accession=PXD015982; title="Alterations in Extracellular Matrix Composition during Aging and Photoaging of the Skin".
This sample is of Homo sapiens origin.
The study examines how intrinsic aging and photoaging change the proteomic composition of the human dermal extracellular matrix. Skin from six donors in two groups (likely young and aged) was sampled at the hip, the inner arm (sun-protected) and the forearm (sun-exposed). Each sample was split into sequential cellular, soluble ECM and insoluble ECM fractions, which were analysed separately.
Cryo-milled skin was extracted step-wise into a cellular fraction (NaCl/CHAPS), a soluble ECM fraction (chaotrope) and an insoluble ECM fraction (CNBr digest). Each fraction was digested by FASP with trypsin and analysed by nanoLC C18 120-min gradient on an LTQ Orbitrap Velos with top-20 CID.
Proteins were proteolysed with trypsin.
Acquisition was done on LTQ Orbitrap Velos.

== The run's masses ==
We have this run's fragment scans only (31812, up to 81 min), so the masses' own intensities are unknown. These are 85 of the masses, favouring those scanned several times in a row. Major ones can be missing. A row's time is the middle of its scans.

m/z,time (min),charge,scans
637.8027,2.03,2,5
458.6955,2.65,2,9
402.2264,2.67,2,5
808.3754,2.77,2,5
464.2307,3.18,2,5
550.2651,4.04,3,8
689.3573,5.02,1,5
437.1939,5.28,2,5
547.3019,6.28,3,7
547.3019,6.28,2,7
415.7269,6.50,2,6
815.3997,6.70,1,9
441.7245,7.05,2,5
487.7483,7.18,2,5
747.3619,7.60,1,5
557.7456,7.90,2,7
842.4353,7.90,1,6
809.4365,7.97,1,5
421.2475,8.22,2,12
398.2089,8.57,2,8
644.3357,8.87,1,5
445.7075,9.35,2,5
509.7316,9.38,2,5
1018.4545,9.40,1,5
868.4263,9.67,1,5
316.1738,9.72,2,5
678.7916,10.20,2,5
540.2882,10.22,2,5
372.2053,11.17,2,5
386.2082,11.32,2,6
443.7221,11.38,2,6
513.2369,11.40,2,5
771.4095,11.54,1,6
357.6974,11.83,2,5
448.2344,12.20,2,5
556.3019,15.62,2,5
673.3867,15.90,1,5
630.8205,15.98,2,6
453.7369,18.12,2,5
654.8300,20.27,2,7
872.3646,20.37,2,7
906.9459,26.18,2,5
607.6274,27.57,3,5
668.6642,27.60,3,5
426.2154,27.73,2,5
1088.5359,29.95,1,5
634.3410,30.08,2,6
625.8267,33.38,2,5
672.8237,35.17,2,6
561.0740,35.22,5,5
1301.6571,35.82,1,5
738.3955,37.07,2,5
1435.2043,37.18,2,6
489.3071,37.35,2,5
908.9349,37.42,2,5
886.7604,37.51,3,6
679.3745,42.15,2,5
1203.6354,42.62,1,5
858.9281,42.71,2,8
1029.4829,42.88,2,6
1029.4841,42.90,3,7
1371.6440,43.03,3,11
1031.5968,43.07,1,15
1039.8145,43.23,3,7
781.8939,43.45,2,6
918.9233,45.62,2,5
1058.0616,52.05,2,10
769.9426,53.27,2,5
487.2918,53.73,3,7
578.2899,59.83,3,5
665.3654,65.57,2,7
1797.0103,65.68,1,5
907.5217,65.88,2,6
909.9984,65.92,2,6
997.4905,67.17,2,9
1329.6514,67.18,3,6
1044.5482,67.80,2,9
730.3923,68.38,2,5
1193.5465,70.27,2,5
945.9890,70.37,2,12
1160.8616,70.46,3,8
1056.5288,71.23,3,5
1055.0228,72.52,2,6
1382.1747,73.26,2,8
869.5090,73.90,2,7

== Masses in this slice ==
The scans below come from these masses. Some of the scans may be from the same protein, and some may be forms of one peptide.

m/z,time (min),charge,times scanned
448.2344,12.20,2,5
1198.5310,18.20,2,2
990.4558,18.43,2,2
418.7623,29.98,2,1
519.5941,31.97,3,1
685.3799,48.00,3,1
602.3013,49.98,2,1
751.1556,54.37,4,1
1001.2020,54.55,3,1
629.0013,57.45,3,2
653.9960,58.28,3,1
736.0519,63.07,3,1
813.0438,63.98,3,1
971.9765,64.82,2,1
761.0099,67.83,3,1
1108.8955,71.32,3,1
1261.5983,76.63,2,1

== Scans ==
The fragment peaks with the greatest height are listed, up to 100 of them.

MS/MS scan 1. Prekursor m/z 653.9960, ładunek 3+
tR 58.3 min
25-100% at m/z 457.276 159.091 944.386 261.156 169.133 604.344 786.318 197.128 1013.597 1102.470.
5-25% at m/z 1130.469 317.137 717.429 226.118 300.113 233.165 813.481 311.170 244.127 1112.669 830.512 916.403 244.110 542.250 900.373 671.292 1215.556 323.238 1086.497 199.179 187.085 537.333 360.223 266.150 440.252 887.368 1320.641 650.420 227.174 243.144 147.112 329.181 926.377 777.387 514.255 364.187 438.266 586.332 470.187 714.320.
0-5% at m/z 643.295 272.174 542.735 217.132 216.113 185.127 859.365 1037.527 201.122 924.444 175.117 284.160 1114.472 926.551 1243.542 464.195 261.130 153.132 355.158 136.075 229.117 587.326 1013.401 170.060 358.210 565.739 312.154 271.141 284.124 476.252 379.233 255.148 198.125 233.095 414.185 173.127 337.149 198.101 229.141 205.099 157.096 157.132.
Plausible peptides:
- C(+57.02)RPQEDTGWLLFPVNK (firm, 99%)
Peaks accounted for: 457.276 -> y4; 159.091 -> imm W; 944.386 -> b8; 261.156 -> y2; 169.133 -> int PV-CO; 604.344 -> y5; 786.318 -> b6; 197.128 -> int PV; 1102.470 -> a9; 1130.469 -> b9; 317.137 -> b2; 717.429 -> y6; 226.118 -> int PQ; 300.113 -> b2-NH3; 813.481 -> y7-NH3; 311.170 -> int PVN; 244.127 -> y2-NH3; 830.512 -> y7; 244.110 -> int GW; 542.250 -> b4; 671.292 -> b5; 1215.556 -> a10; 199.179 -> int LL-CO; 360.223 -> y3; 440.252 -> y4-NH3; 887.368 -> b7; 227.174 -> int LL; 243.144 -> y2-H2O; 147.112 -> y1; 926.377 -> b8-H2O; 514.255 -> a4; 470.187 -> int PQED; 643.295 -> a5; 216.113 -> int GW-CO; 859.365 -> a7; 1243.542 -> b10; 355.158 -> int PQE; 358.210 -> int LFP; 565.739 -> b9^2; 198.125 -> int PQ-CO; 337.149 -> int PQE-H2O; 229.141 -> y4^2

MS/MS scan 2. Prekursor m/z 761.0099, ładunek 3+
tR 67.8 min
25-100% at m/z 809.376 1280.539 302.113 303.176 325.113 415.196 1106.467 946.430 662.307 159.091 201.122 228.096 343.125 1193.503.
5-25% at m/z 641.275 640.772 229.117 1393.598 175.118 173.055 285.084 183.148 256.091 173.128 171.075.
Plausible peptides:
- DGTSLWDLLSSC(+57.02)HFTEEQR (firm, 99%)
Peaks accounted for: 809.376 -> y6; 1280.539 -> y10; 302.113 -> int WD; 303.176 -> y2; 415.196 -> y3-NH3; 1106.467 -> y8; 946.430 -> y7; 662.307 -> y5; 159.091 -> imm W; 201.122 -> int SL; 343.125 -> b4-H2O; 1193.503 -> y9; 641.275 -> y10^2 isotope; 640.772 -> y10^2; 229.117 -> int DL; 1393.598 -> y11; 175.118 -> y1; 173.055 -> b2; 256.091 -> b3-H2O; 173.128 -> int SL-CO

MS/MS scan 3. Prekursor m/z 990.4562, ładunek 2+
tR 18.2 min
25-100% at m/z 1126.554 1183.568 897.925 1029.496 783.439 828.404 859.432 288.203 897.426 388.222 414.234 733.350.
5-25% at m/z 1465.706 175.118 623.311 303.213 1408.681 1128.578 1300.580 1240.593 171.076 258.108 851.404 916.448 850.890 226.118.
Plausible peptides:
- GEP(+15.99)GSAGPQGPP(+15.99)GPSGEEGKR (fair, 70%)
- something unlisted (speculative, 30%)
Peaks accounted for: 1126.554 -> y11; 1183.568 -> y12; 897.925 -> y19^2 isotope; 1029.496 -> y10; 859.432 -> y8; 897.426 -> y19^2; 733.350 -> y15^2; 1465.706 -> y15; 175.118 -> y1; 303.213 -> y2; 1408.681 -> y14; 171.076 -> int P(+15.99)G; 258.108 -> int P(+15.99)GS; 916.448 -> y9; 226.118 -> int PQ

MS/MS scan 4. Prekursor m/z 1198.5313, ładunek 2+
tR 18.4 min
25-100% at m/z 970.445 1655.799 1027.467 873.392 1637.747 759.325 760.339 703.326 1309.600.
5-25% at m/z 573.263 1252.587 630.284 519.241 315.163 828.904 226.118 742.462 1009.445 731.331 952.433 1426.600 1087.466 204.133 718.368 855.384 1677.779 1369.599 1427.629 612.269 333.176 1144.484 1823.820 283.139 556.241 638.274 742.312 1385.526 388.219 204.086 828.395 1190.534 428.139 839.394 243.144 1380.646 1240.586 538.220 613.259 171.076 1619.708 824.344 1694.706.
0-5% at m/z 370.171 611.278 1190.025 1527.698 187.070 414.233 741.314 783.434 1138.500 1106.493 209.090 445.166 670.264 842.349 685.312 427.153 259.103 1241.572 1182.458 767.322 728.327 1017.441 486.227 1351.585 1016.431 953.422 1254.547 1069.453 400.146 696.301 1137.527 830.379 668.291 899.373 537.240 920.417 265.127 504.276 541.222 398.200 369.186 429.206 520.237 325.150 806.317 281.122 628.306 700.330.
Plausible peptides:
- GESGNKGEP(+15.99)GSAGPQGPP(+15.99)GPSGEEGK (fair, 70%)
- something unlisted (speculative, 30%)
Peaks accounted for: 970.445 -> y10; 1027.467 -> y11; 873.392 -> y9; 1637.747 -> y18; 759.325 -> b8; 760.339 -> y8; 703.326 -> y7; 1309.600 -> y14; 573.263 -> b6; 1252.587 -> y13; 630.284 -> b7; 519.241 -> y5; 315.163 -> y3-H2O; 226.118 -> int PQ; 1009.445 -> y11-H2O; 731.331 -> a8; 952.433 -> y10-H2O; 1426.600 -> b16; 1087.466 -> b12; 204.133 -> y2; 855.384 -> y9-H2O; 1369.599 -> b15; 612.269 -> b7-H2O; 333.176 -> y3; 1144.484 -> b13; 1823.820 -> y20; 283.139 -> int GPQ; 556.241 -> b6-NH3; 1190.534 -> p-NH3^2 isotope; 428.139 -> b5-NH3; 243.144 -> int NK; 1380.646 -> y15; 613.259 -> b7-NH3; 171.076 -> int P(+15.99)G; 1619.708 -> b18-NH3; 1190.025 -> p-NH3^2; 187.070 -> b2; 741.314 -> b8-H2O; 1138.500 -> y12-NH3; 445.166 -> b5; 685.312 -> b15^2; 427.153 -> b5-H2O; 259.103 -> int SGN; 1017.441 -> b11 isotope; 1351.585 -> b15-H2O; 1016.431 -> b11; 953.422 -> y10-NH3; 1069.453 -> b12-H2O; 1137.527 -> y12-H2O; 541.222 -> int P(+15.99)GPSGE; 429.206 -> int NKGE; 325.150 -> int GPP(+15.99)G

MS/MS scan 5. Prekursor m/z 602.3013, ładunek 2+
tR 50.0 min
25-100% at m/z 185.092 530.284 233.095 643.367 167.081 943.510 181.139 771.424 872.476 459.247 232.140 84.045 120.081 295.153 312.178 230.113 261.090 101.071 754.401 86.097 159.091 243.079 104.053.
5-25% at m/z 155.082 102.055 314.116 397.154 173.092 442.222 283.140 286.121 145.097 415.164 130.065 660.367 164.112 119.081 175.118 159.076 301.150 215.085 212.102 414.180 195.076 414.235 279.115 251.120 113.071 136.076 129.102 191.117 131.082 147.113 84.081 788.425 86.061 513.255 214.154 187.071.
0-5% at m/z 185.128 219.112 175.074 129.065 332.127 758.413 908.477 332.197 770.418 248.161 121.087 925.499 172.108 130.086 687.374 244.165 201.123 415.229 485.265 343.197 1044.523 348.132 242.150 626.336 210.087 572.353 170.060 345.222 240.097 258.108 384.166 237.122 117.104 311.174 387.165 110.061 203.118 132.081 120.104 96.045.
Plausible peptides:
- EMATQLAFMR(+6.02) (firm, 99%)
Peaks accounted for: 530.284 -> y4; 233.095 -> a2; 643.367 -> y5; 943.510 -> y8; 181.139 -> y1; 771.424 -> y6; 872.476 -> y7; 459.247 -> y3; 84.045 -> imm E-H2O; 120.081 -> imm F; 295.153 -> y2-NH3; 312.178 -> y2; 230.113 -> int TQ; 261.090 -> b2; 101.071 -> imm Q; 754.401 -> y6-NH3; 86.097 -> imm L/I; 243.079 -> b2-H2O; 104.053 -> imm M; 155.082 -> int AT-H2O; 102.055 -> a1; 314.116 -> b3-H2O; 173.092 -> int AT; 442.222 -> y3-NH3; 283.140 -> int ATQ-H2O; 145.097 -> int AT-CO; 415.164 -> b4-H2O; 164.112 -> y1-NH3; 301.150 -> int ATQ; 212.102 -> int TQ-H2O; 414.235 -> int ATQL; 279.115 -> int FM; 251.120 -> int FM-CO; 191.117 -> int AF-CO; 513.255 -> y4-NH3; 214.154 -> int QL-CO; 185.128 -> int LA; 219.112 -> int AF; 332.127 -> b3; 332.197 -> int LAF; 925.499 -> y8-H2O; 343.197 -> int TQL; 242.150 -> int QL; 626.336 -> y5-NH3

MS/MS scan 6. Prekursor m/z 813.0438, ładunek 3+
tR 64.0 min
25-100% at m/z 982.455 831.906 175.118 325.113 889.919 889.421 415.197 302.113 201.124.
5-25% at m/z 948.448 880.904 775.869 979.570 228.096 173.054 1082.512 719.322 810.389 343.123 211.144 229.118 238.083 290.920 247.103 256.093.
Plausible peptides:
- DGTSLWDLLSSC(+57.02)HFTEEQRR (good, 90%)
Peaks accounted for: 982.455 -> y15^2; 831.906 -> y13^2; 175.118 -> y1; 889.919 -> y14^2 isotope; 889.421 -> y14^2; 415.197 -> int LWD; 302.113 -> int WD; 201.124 -> int SL; 948.448 -> y7-NH3; 880.904 -> y14-NH3^2; 173.054 -> b2; 1082.512 -> y17^2; 343.123 -> b4-H2O; 229.118 -> int DL; 256.093 -> b3-H2O

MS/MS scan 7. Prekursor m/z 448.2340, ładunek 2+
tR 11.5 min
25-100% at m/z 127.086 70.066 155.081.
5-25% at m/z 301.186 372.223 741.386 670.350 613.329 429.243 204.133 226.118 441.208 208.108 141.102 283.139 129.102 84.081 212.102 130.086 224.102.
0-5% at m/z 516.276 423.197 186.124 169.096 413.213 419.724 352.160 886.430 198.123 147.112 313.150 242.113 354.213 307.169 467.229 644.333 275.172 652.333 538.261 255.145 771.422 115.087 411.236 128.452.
Plausible peptides:
- GPAGPSGPAGK (firm, 99%)
Peaks accounted for: 127.086 -> a2; 70.066 -> imm P; 155.081 -> b2; 372.223 -> y4; 741.386 -> y9; 670.350 -> y8; 613.329 -> y7; 429.243 -> y5; 204.133 -> y2; 226.118 -> b3; 208.108 -> b3-H2O; 141.102 -> int PA-CO; 283.139 -> b4; 129.102 -> y1-H2O; 84.081 -> imm K-NH3; 130.086 -> y1-NH3; 224.102 -> int GPS-H2O; 516.276 -> y6; 186.124 -> y2-H2O; 169.096 -> int PA; 419.724 -> y10^2; 198.123 -> a3; 147.112 -> y1; 313.150 -> int AGPS; 242.113 -> int GPS; 354.213 -> y4-H2O; 307.169 -> y7^2; 467.229 -> b6; 275.172 -> y3; 652.333 -> y8-H2O; 255.145 -> a4

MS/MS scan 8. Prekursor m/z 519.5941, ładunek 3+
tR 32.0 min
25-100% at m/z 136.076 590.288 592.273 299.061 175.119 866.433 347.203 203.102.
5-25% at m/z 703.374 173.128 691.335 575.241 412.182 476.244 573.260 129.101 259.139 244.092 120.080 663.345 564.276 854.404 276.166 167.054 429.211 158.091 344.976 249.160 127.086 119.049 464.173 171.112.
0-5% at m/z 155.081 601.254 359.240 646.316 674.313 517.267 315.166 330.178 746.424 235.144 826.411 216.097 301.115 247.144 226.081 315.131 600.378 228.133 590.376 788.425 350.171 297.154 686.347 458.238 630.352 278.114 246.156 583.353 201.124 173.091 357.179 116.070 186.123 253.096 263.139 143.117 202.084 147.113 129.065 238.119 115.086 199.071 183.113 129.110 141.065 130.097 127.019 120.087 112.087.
Plausible peptides:
- KGENYVYINEATR (firm, 99%)
Peaks accounted for: 136.076 -> imm Y; 590.288 -> y5; 592.273 -> b5; 175.119 -> y1; 866.433 -> y7; 347.203 -> y3; 703.374 -> y6; 691.335 -> b6; 575.241 -> b5-NH3; 412.182 -> b4-NH3; 476.244 -> y4; 573.260 -> y5-NH3; 259.139 -> y2-NH3; 244.092 -> int EN; 663.345 -> a6; 564.276 -> a5; 854.404 -> b7; 276.166 -> y2; 429.211 -> b4; 158.091 -> y1-NH3; 155.081 -> int AT-H2O; 674.313 -> b6-NH3; 315.166 -> b3; 330.178 -> y3-NH3; 235.144 -> int YV-CO; 826.411 -> a7; 216.097 -> int EN-CO; 301.115 -> int GEN; 226.081 -> int EN-H2O; 315.131 -> int NEA; 228.133 -> int IN; 297.154 -> b3-H2O; 686.347 -> y6-NH3; 458.238 -> y4-H2O; 278.114 -> int NY; 173.091 -> int AT; 357.179 -> int INE; 186.123 -> b2; 263.139 -> int YV; 112.087 -> imm R-NH3

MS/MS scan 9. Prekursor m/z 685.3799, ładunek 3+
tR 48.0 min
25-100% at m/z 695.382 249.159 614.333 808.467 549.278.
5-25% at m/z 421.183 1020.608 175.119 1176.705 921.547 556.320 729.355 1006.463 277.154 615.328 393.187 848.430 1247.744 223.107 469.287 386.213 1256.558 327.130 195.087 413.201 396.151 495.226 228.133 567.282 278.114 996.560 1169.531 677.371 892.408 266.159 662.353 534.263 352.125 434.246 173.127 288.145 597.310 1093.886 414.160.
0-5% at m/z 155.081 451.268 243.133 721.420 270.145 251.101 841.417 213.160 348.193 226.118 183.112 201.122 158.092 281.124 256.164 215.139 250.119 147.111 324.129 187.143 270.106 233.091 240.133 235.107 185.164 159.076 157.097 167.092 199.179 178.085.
Plausible peptides:
- YLEGTGSVAGVVLLPEGHKK (good, 90%)
Peaks accounted for: 695.382 -> y6; 249.159 -> a2; 808.467 -> y7; 549.278 -> int PEGHK; 421.183 -> int PEGH; 1020.608 -> y9; 1176.705 -> y11; 921.547 -> y8; 277.154 -> b2; 1247.744 -> y12; 469.287 -> y4; 195.087 -> int GH; 228.133 -> int VAG; 677.371 -> y6-H2O; 266.159 -> int HK; 243.133 -> int LE; 213.160 -> int VL; 348.193 -> y6^2; 256.164 -> int GVV; 215.139 -> int LE-CO; 147.111 -> y1; 324.129 -> int EGH; 185.164 -> int VL-CO; 159.076 -> int GT; 157.097 -> int GV; 167.092 -> int GH-CO

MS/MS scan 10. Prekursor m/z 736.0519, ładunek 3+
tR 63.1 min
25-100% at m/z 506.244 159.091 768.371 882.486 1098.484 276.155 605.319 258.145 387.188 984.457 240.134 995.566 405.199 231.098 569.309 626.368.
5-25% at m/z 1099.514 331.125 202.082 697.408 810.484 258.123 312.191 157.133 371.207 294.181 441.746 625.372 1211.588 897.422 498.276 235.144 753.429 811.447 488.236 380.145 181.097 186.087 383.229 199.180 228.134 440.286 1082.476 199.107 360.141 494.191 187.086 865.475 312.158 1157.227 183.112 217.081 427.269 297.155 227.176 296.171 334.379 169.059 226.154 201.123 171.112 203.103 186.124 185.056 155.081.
Plausible peptides:
- GQKPTLWALLNSEYVTEEK (firm, 99%)
Peaks accounted for: 506.244 -> y4; 159.091 -> imm W; 768.371 -> y6; 882.486 -> b8; 1098.484 -> y9; 276.155 -> y2; 605.319 -> y5; 258.145 -> y2-H2O; 387.188 -> y3-H2O; 984.457 -> y8; 995.566 -> b9; 405.199 -> y3; 231.098 -> int TE; 569.309 -> int PTLWA; 331.125 -> int NSE; 202.082 -> int NS; 258.123 -> int WA; 312.191 -> int PTL; 371.207 -> int LWA; 294.181 -> int PTL-H2O; 441.746 -> b8^2; 625.372 -> b6; 1211.588 -> y10; 897.422 -> y7; 811.447 -> b7; 488.236 -> y4-H2O; 380.145 -> int SEY; 181.097 -> int PT-H2O; 186.087 -> b2; 199.180 -> int LL-CO; 228.134 -> int LN; 440.286 -> int KPTL; 199.107 -> int PT; 360.141 -> int TEE; 494.191 -> int NSEY; 183.112 -> int VT-H2O; 217.081 -> int SE; 297.155 -> b3-NH3; 227.176 -> int LL; 296.171 -> b3-H2O; 169.059 -> b2-NH3; 226.154 -> int KP; 201.123 -> int VT; 171.112 -> int PT-CO; 203.103 -> y3^2

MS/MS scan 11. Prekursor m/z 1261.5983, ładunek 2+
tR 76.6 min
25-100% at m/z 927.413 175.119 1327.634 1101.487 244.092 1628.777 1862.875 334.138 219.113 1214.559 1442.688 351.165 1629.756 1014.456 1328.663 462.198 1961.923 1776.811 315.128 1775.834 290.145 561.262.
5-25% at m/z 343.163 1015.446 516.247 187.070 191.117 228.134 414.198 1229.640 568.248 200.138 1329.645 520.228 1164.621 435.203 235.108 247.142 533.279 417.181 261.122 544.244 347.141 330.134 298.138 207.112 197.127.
Plausible peptides:
- FADQVVSFWDLLSSPYFTEDR (firm, 99%)
Peaks accounted for: 927.413 -> y7; 175.119 -> y1; 1327.634 -> y11; 1101.487 -> y9; 244.092 -> int DQ; 1628.777 -> y13; 1862.875 -> y15; 334.138 -> b3; 219.113 -> b2; 1214.559 -> y10; 1442.688 -> y12; 1014.456 -> y8; 462.198 -> b4; 1961.923 -> y16; 315.128 -> int ADQ; 1775.834 -> y14; 290.145 -> y2; 561.262 -> b5; 343.163 -> int DQV; 187.070 -> int AD; 191.117 -> a2; 228.134 -> int QV; 414.198 -> int ADQV; 200.138 -> int QV-CO; 520.228 -> y4; 235.108 -> int SF; 261.122 -> int PY; 544.244 -> b5-NH3; 207.112 -> int SF-CO

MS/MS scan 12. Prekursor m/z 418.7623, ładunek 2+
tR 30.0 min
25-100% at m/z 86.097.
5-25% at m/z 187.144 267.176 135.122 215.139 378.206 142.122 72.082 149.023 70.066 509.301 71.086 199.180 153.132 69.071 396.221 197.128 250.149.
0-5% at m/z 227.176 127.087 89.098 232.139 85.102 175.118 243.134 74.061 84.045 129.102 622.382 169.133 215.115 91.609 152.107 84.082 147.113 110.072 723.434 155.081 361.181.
Plausible peptides:
- ITELLNK(+6.02) (tentative, 50%)
- ITELINK(+6.02) (tentative, 50%)
Peaks accounted for (top candidate): 86.097 -> imm L/I; 187.144 -> a2; 267.176 -> y2; 135.122 -> y1-H2O; 215.139 -> b2; 199.180 -> int LL-CO; 153.132 -> y1; 197.128 -> b2-H2O; 250.149 -> y2-NH3; 227.176 -> int LL; 243.134 -> int EL; 74.061 -> imm T; 84.045 -> imm E-H2O; 622.382 -> y5; 723.434 -> y6

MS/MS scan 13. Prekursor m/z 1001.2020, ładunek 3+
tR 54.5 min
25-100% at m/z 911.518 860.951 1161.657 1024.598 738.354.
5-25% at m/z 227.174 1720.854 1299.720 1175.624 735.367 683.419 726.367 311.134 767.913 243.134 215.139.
Plausible peptides:
- LLEAQVATGGIIDPTSHHHLPMPVAIQR (tentative, 60%)
- something unlisted (tentative, 40%)
Peaks accounted for: 911.518 -> y8; 860.951 -> y15^2; 1161.657 -> y10; 1024.598 -> y9; 227.174 -> b2; 683.419 -> y6; 243.134 -> int LE; 215.139 -> int LE-CO

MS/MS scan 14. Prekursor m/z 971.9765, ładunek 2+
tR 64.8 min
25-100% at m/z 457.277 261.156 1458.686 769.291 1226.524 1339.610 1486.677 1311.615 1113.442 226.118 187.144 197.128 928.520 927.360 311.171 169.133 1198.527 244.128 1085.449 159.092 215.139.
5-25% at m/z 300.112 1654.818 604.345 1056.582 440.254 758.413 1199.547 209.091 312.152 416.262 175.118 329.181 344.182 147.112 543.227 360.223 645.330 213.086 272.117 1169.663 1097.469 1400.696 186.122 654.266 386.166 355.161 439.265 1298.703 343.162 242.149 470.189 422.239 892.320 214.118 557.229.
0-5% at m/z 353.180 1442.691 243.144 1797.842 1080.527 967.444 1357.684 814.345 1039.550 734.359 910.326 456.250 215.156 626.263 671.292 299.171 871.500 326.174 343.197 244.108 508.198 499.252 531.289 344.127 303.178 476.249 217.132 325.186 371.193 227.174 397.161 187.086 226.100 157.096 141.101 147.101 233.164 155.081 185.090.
Compared with scan 1, this peptide measures about 17.03 Da lighter. Recurring here: that scan's y1, y2, y3, y4 and y5. Shifted by that mass: that scan's b2 to 300.112, b5 to 654.266, b6 to 769.291, b8 to 927.360, b9 to 1113.442.
Plausible peptides:
- C(+39.99)RPQEDTGWLLFPVNK (fair, 75%)
- something unlisted (speculative, 25%)
Peaks accounted for: 457.277 -> y4; 261.156 -> y2; 1458.686 -> a12; 769.291 -> b6; 1226.524 -> b10; 1339.610 -> b11; 1486.677 -> b12; 1311.615 -> a11; 1113.442 -> b9; 226.118 -> int PQ; 197.128 -> int PV; 927.360 -> b8; 311.171 -> int PVN; 169.133 -> int PV-CO; 1198.527 -> a10; 244.128 -> y2-NH3; 1085.449 -> a9; 159.092 -> imm W; 300.112 -> b2; 604.345 -> y5; 1056.582 -> y9-NH3; 440.254 -> y4-NH3; 147.112 -> y1; 360.223 -> y3; 272.117 -> a2; 186.122 -> int VN-CO; 654.266 -> b5; 355.161 -> int PQE; 439.265 -> y4-H2O; 470.189 -> int PQED; 214.118 -> int VN; 557.229 -> b9^2; 243.144 -> y2-H2O; 343.197 -> y3-NH3; 244.108 -> int GW; 508.198 -> b4-NH3; 227.174 -> int LL; 397.161 -> b3

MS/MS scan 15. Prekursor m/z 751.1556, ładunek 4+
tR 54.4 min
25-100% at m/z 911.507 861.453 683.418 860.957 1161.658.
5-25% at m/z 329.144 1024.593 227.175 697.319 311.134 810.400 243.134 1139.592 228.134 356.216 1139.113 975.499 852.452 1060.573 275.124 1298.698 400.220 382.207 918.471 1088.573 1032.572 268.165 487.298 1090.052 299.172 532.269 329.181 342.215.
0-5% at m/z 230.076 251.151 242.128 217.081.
Plausible peptides:
- LLEAQVATGGIIDPTSHHHLPMPVAIQR (good, 90%)
Peaks accounted for: 911.507 -> y8; 861.453 -> y15^2 isotope; 683.418 -> y6; 860.957 -> y15^2; 1161.658 -> y10; 329.144 -> int EAQ; 1024.593 -> y9; 227.175 -> b2; 697.319 -> int PTSHHH; 311.134 -> int EAQ-H2O; 243.134 -> int LE; 228.134 -> int QV; 356.216 -> b3; 1139.113 -> y21^2; 852.452 -> b17^2; 275.124 -> int HH; 1298.698 -> y11; 400.220 -> int QVAT; 918.471 -> y16^2; 1088.573 -> y20^2; 268.165 -> int PVA; 487.298 -> y4; 299.172 -> int AQV; 329.181 -> int VATG; 342.215 -> y6^2; 251.151 -> int HL

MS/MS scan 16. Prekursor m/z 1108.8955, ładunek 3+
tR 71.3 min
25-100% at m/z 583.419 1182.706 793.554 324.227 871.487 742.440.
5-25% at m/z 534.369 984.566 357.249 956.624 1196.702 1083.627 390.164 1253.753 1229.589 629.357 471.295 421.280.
Plausible peptides:
- EKYEQFALYGYATTADGYAPEYPLPLIIK (tentative, 60%)
- something unlisted (tentative, 40%)
Peaks accounted for: 583.419 -> y5; 1182.706 -> y10; 793.554 -> y7; 324.227 -> int LPL; 534.369 -> int PLPLI; 956.624 -> y8; 390.164 -> int PEY; 1253.753 -> y11; 1229.589 -> b10; 421.280 -> int PLPL

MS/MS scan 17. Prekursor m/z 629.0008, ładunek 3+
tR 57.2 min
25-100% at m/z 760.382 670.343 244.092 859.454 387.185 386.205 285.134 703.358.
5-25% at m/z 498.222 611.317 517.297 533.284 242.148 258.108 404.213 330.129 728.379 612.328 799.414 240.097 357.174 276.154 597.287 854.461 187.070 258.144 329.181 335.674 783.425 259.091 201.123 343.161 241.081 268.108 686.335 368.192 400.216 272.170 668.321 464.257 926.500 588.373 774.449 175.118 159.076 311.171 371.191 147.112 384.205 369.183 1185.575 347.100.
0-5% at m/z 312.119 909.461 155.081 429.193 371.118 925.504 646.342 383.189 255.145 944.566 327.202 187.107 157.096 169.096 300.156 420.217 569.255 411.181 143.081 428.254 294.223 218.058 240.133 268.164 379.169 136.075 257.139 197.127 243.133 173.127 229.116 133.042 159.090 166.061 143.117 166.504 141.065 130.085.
Plausible peptides:
- LSVEEAVAAGVVGGEIQEK (firm, 99%)
Peaks accounted for: 760.382 -> y7; 244.092 -> int GGE; 859.454 -> y8; 387.185 -> y3-NH3; 386.205 -> y3-H2O; 703.358 -> y6; 517.297 -> y4; 242.148 -> int AVA; 404.213 -> y3; 330.129 -> int EEA; 728.379 -> b7; 799.414 -> b8; 357.174 -> int GGEI; 276.154 -> y2; 258.144 -> y2-H2O; 201.123 -> b2; 343.161 -> int VGGE; 686.335 -> y6-NH3; 371.191 -> int EIQ; 147.112 -> y1; 312.119 -> int EEA-H2O; 909.461 -> b10-H2O; 646.342 -> y5; 327.202 -> int AGVV; 300.156 -> int EAV; 173.127 -> a2; 130.085 -> y1-NH3
Looks chimeric with: FHVNLLC(+57.02)GEEQGSDAALHFNPR, 4+, precursor 628.55. Ions: 175.118 -> y1; 272.170 -> y2; 285.134 -> b2; 384.205 -> b3; 533.284 -> y4; 670.343 -> y5; 783.425 -> y6; 854.461 -> y7

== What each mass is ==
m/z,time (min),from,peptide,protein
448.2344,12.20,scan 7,GPAGPSGPAGK,COL1A2
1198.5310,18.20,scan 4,GESGNKGEP(+15.99)GSAGPQGPP(+15.99)GPSGEEGK (uncertain),"COL1A2, if the peptide is right"
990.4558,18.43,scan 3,GEP(+15.99)GSAGPQGPP(+15.99)GPSGEEGKR (uncertain),"COL1A2, if the peptide is right"
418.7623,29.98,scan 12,ITELLNK(+6.02) (I or L uncertain),BAZ2A (or a close relative)
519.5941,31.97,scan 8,KGENYVYINEATR,EPPK1
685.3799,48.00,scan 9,YLEGTGSVAGVVLLPEGHKK,EPPK1
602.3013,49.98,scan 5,EMATQLAFMR(+6.02),COL1A2
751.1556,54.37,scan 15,LLEAQVATGGIIDPTSHHHLPMPVAIQR,EPPK1
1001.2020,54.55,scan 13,LLEAQVATGGIIDPTSHHHLPMPVAIQR (uncertain),"EPPK1, if the peptide is right"
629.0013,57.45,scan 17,LSVEEAVAAGVVGGEIQEK,EPPK1
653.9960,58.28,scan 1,C(+57.02)RPQEDTGWLLFPVNK,EPPK1
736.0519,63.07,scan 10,GQKPTLWALLNSEYVTEEK,EPPK1
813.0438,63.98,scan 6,DGTSLWDLLSSC(+57.02)HFTEEQRR,EPPK1
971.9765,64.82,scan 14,C(+39.99)RPQEDTGWLLFPVNK (uncertain),"EPPK1, if the peptide is right"
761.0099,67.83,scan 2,DGTSLWDLLSSC(+57.02)HFTEEQR,EPPK1
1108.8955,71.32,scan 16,EKYEQFALYGYATTADGYAPEYPLPLIIK (uncertain),"DSC1, if the peptide is right"
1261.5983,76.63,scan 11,FADQVVSFWDLLSSPYFTEDR,EPPK1

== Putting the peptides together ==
- Scans 1, 2, 6, 8, 9, 10, 11, 15 and 17: 9 peptides of Epiplakin (EPPK1, P58107). These scans cover residues 280-299, 1039-1066, 1140-1159, 1762-1774, 1789-1809, 2072-2087, 2117-2135 and 2281-2299 of its 5088 residues. Scans 13 and 14 may belong here too.
- Scans 5 and 7: 2 peptides of Collagen alpha-2(I) chain (COL1A2, P08123). These scans cover residues 1054-1064 and 1249-1258 of its 1366 residues. Scans 3 and 4 may belong here too.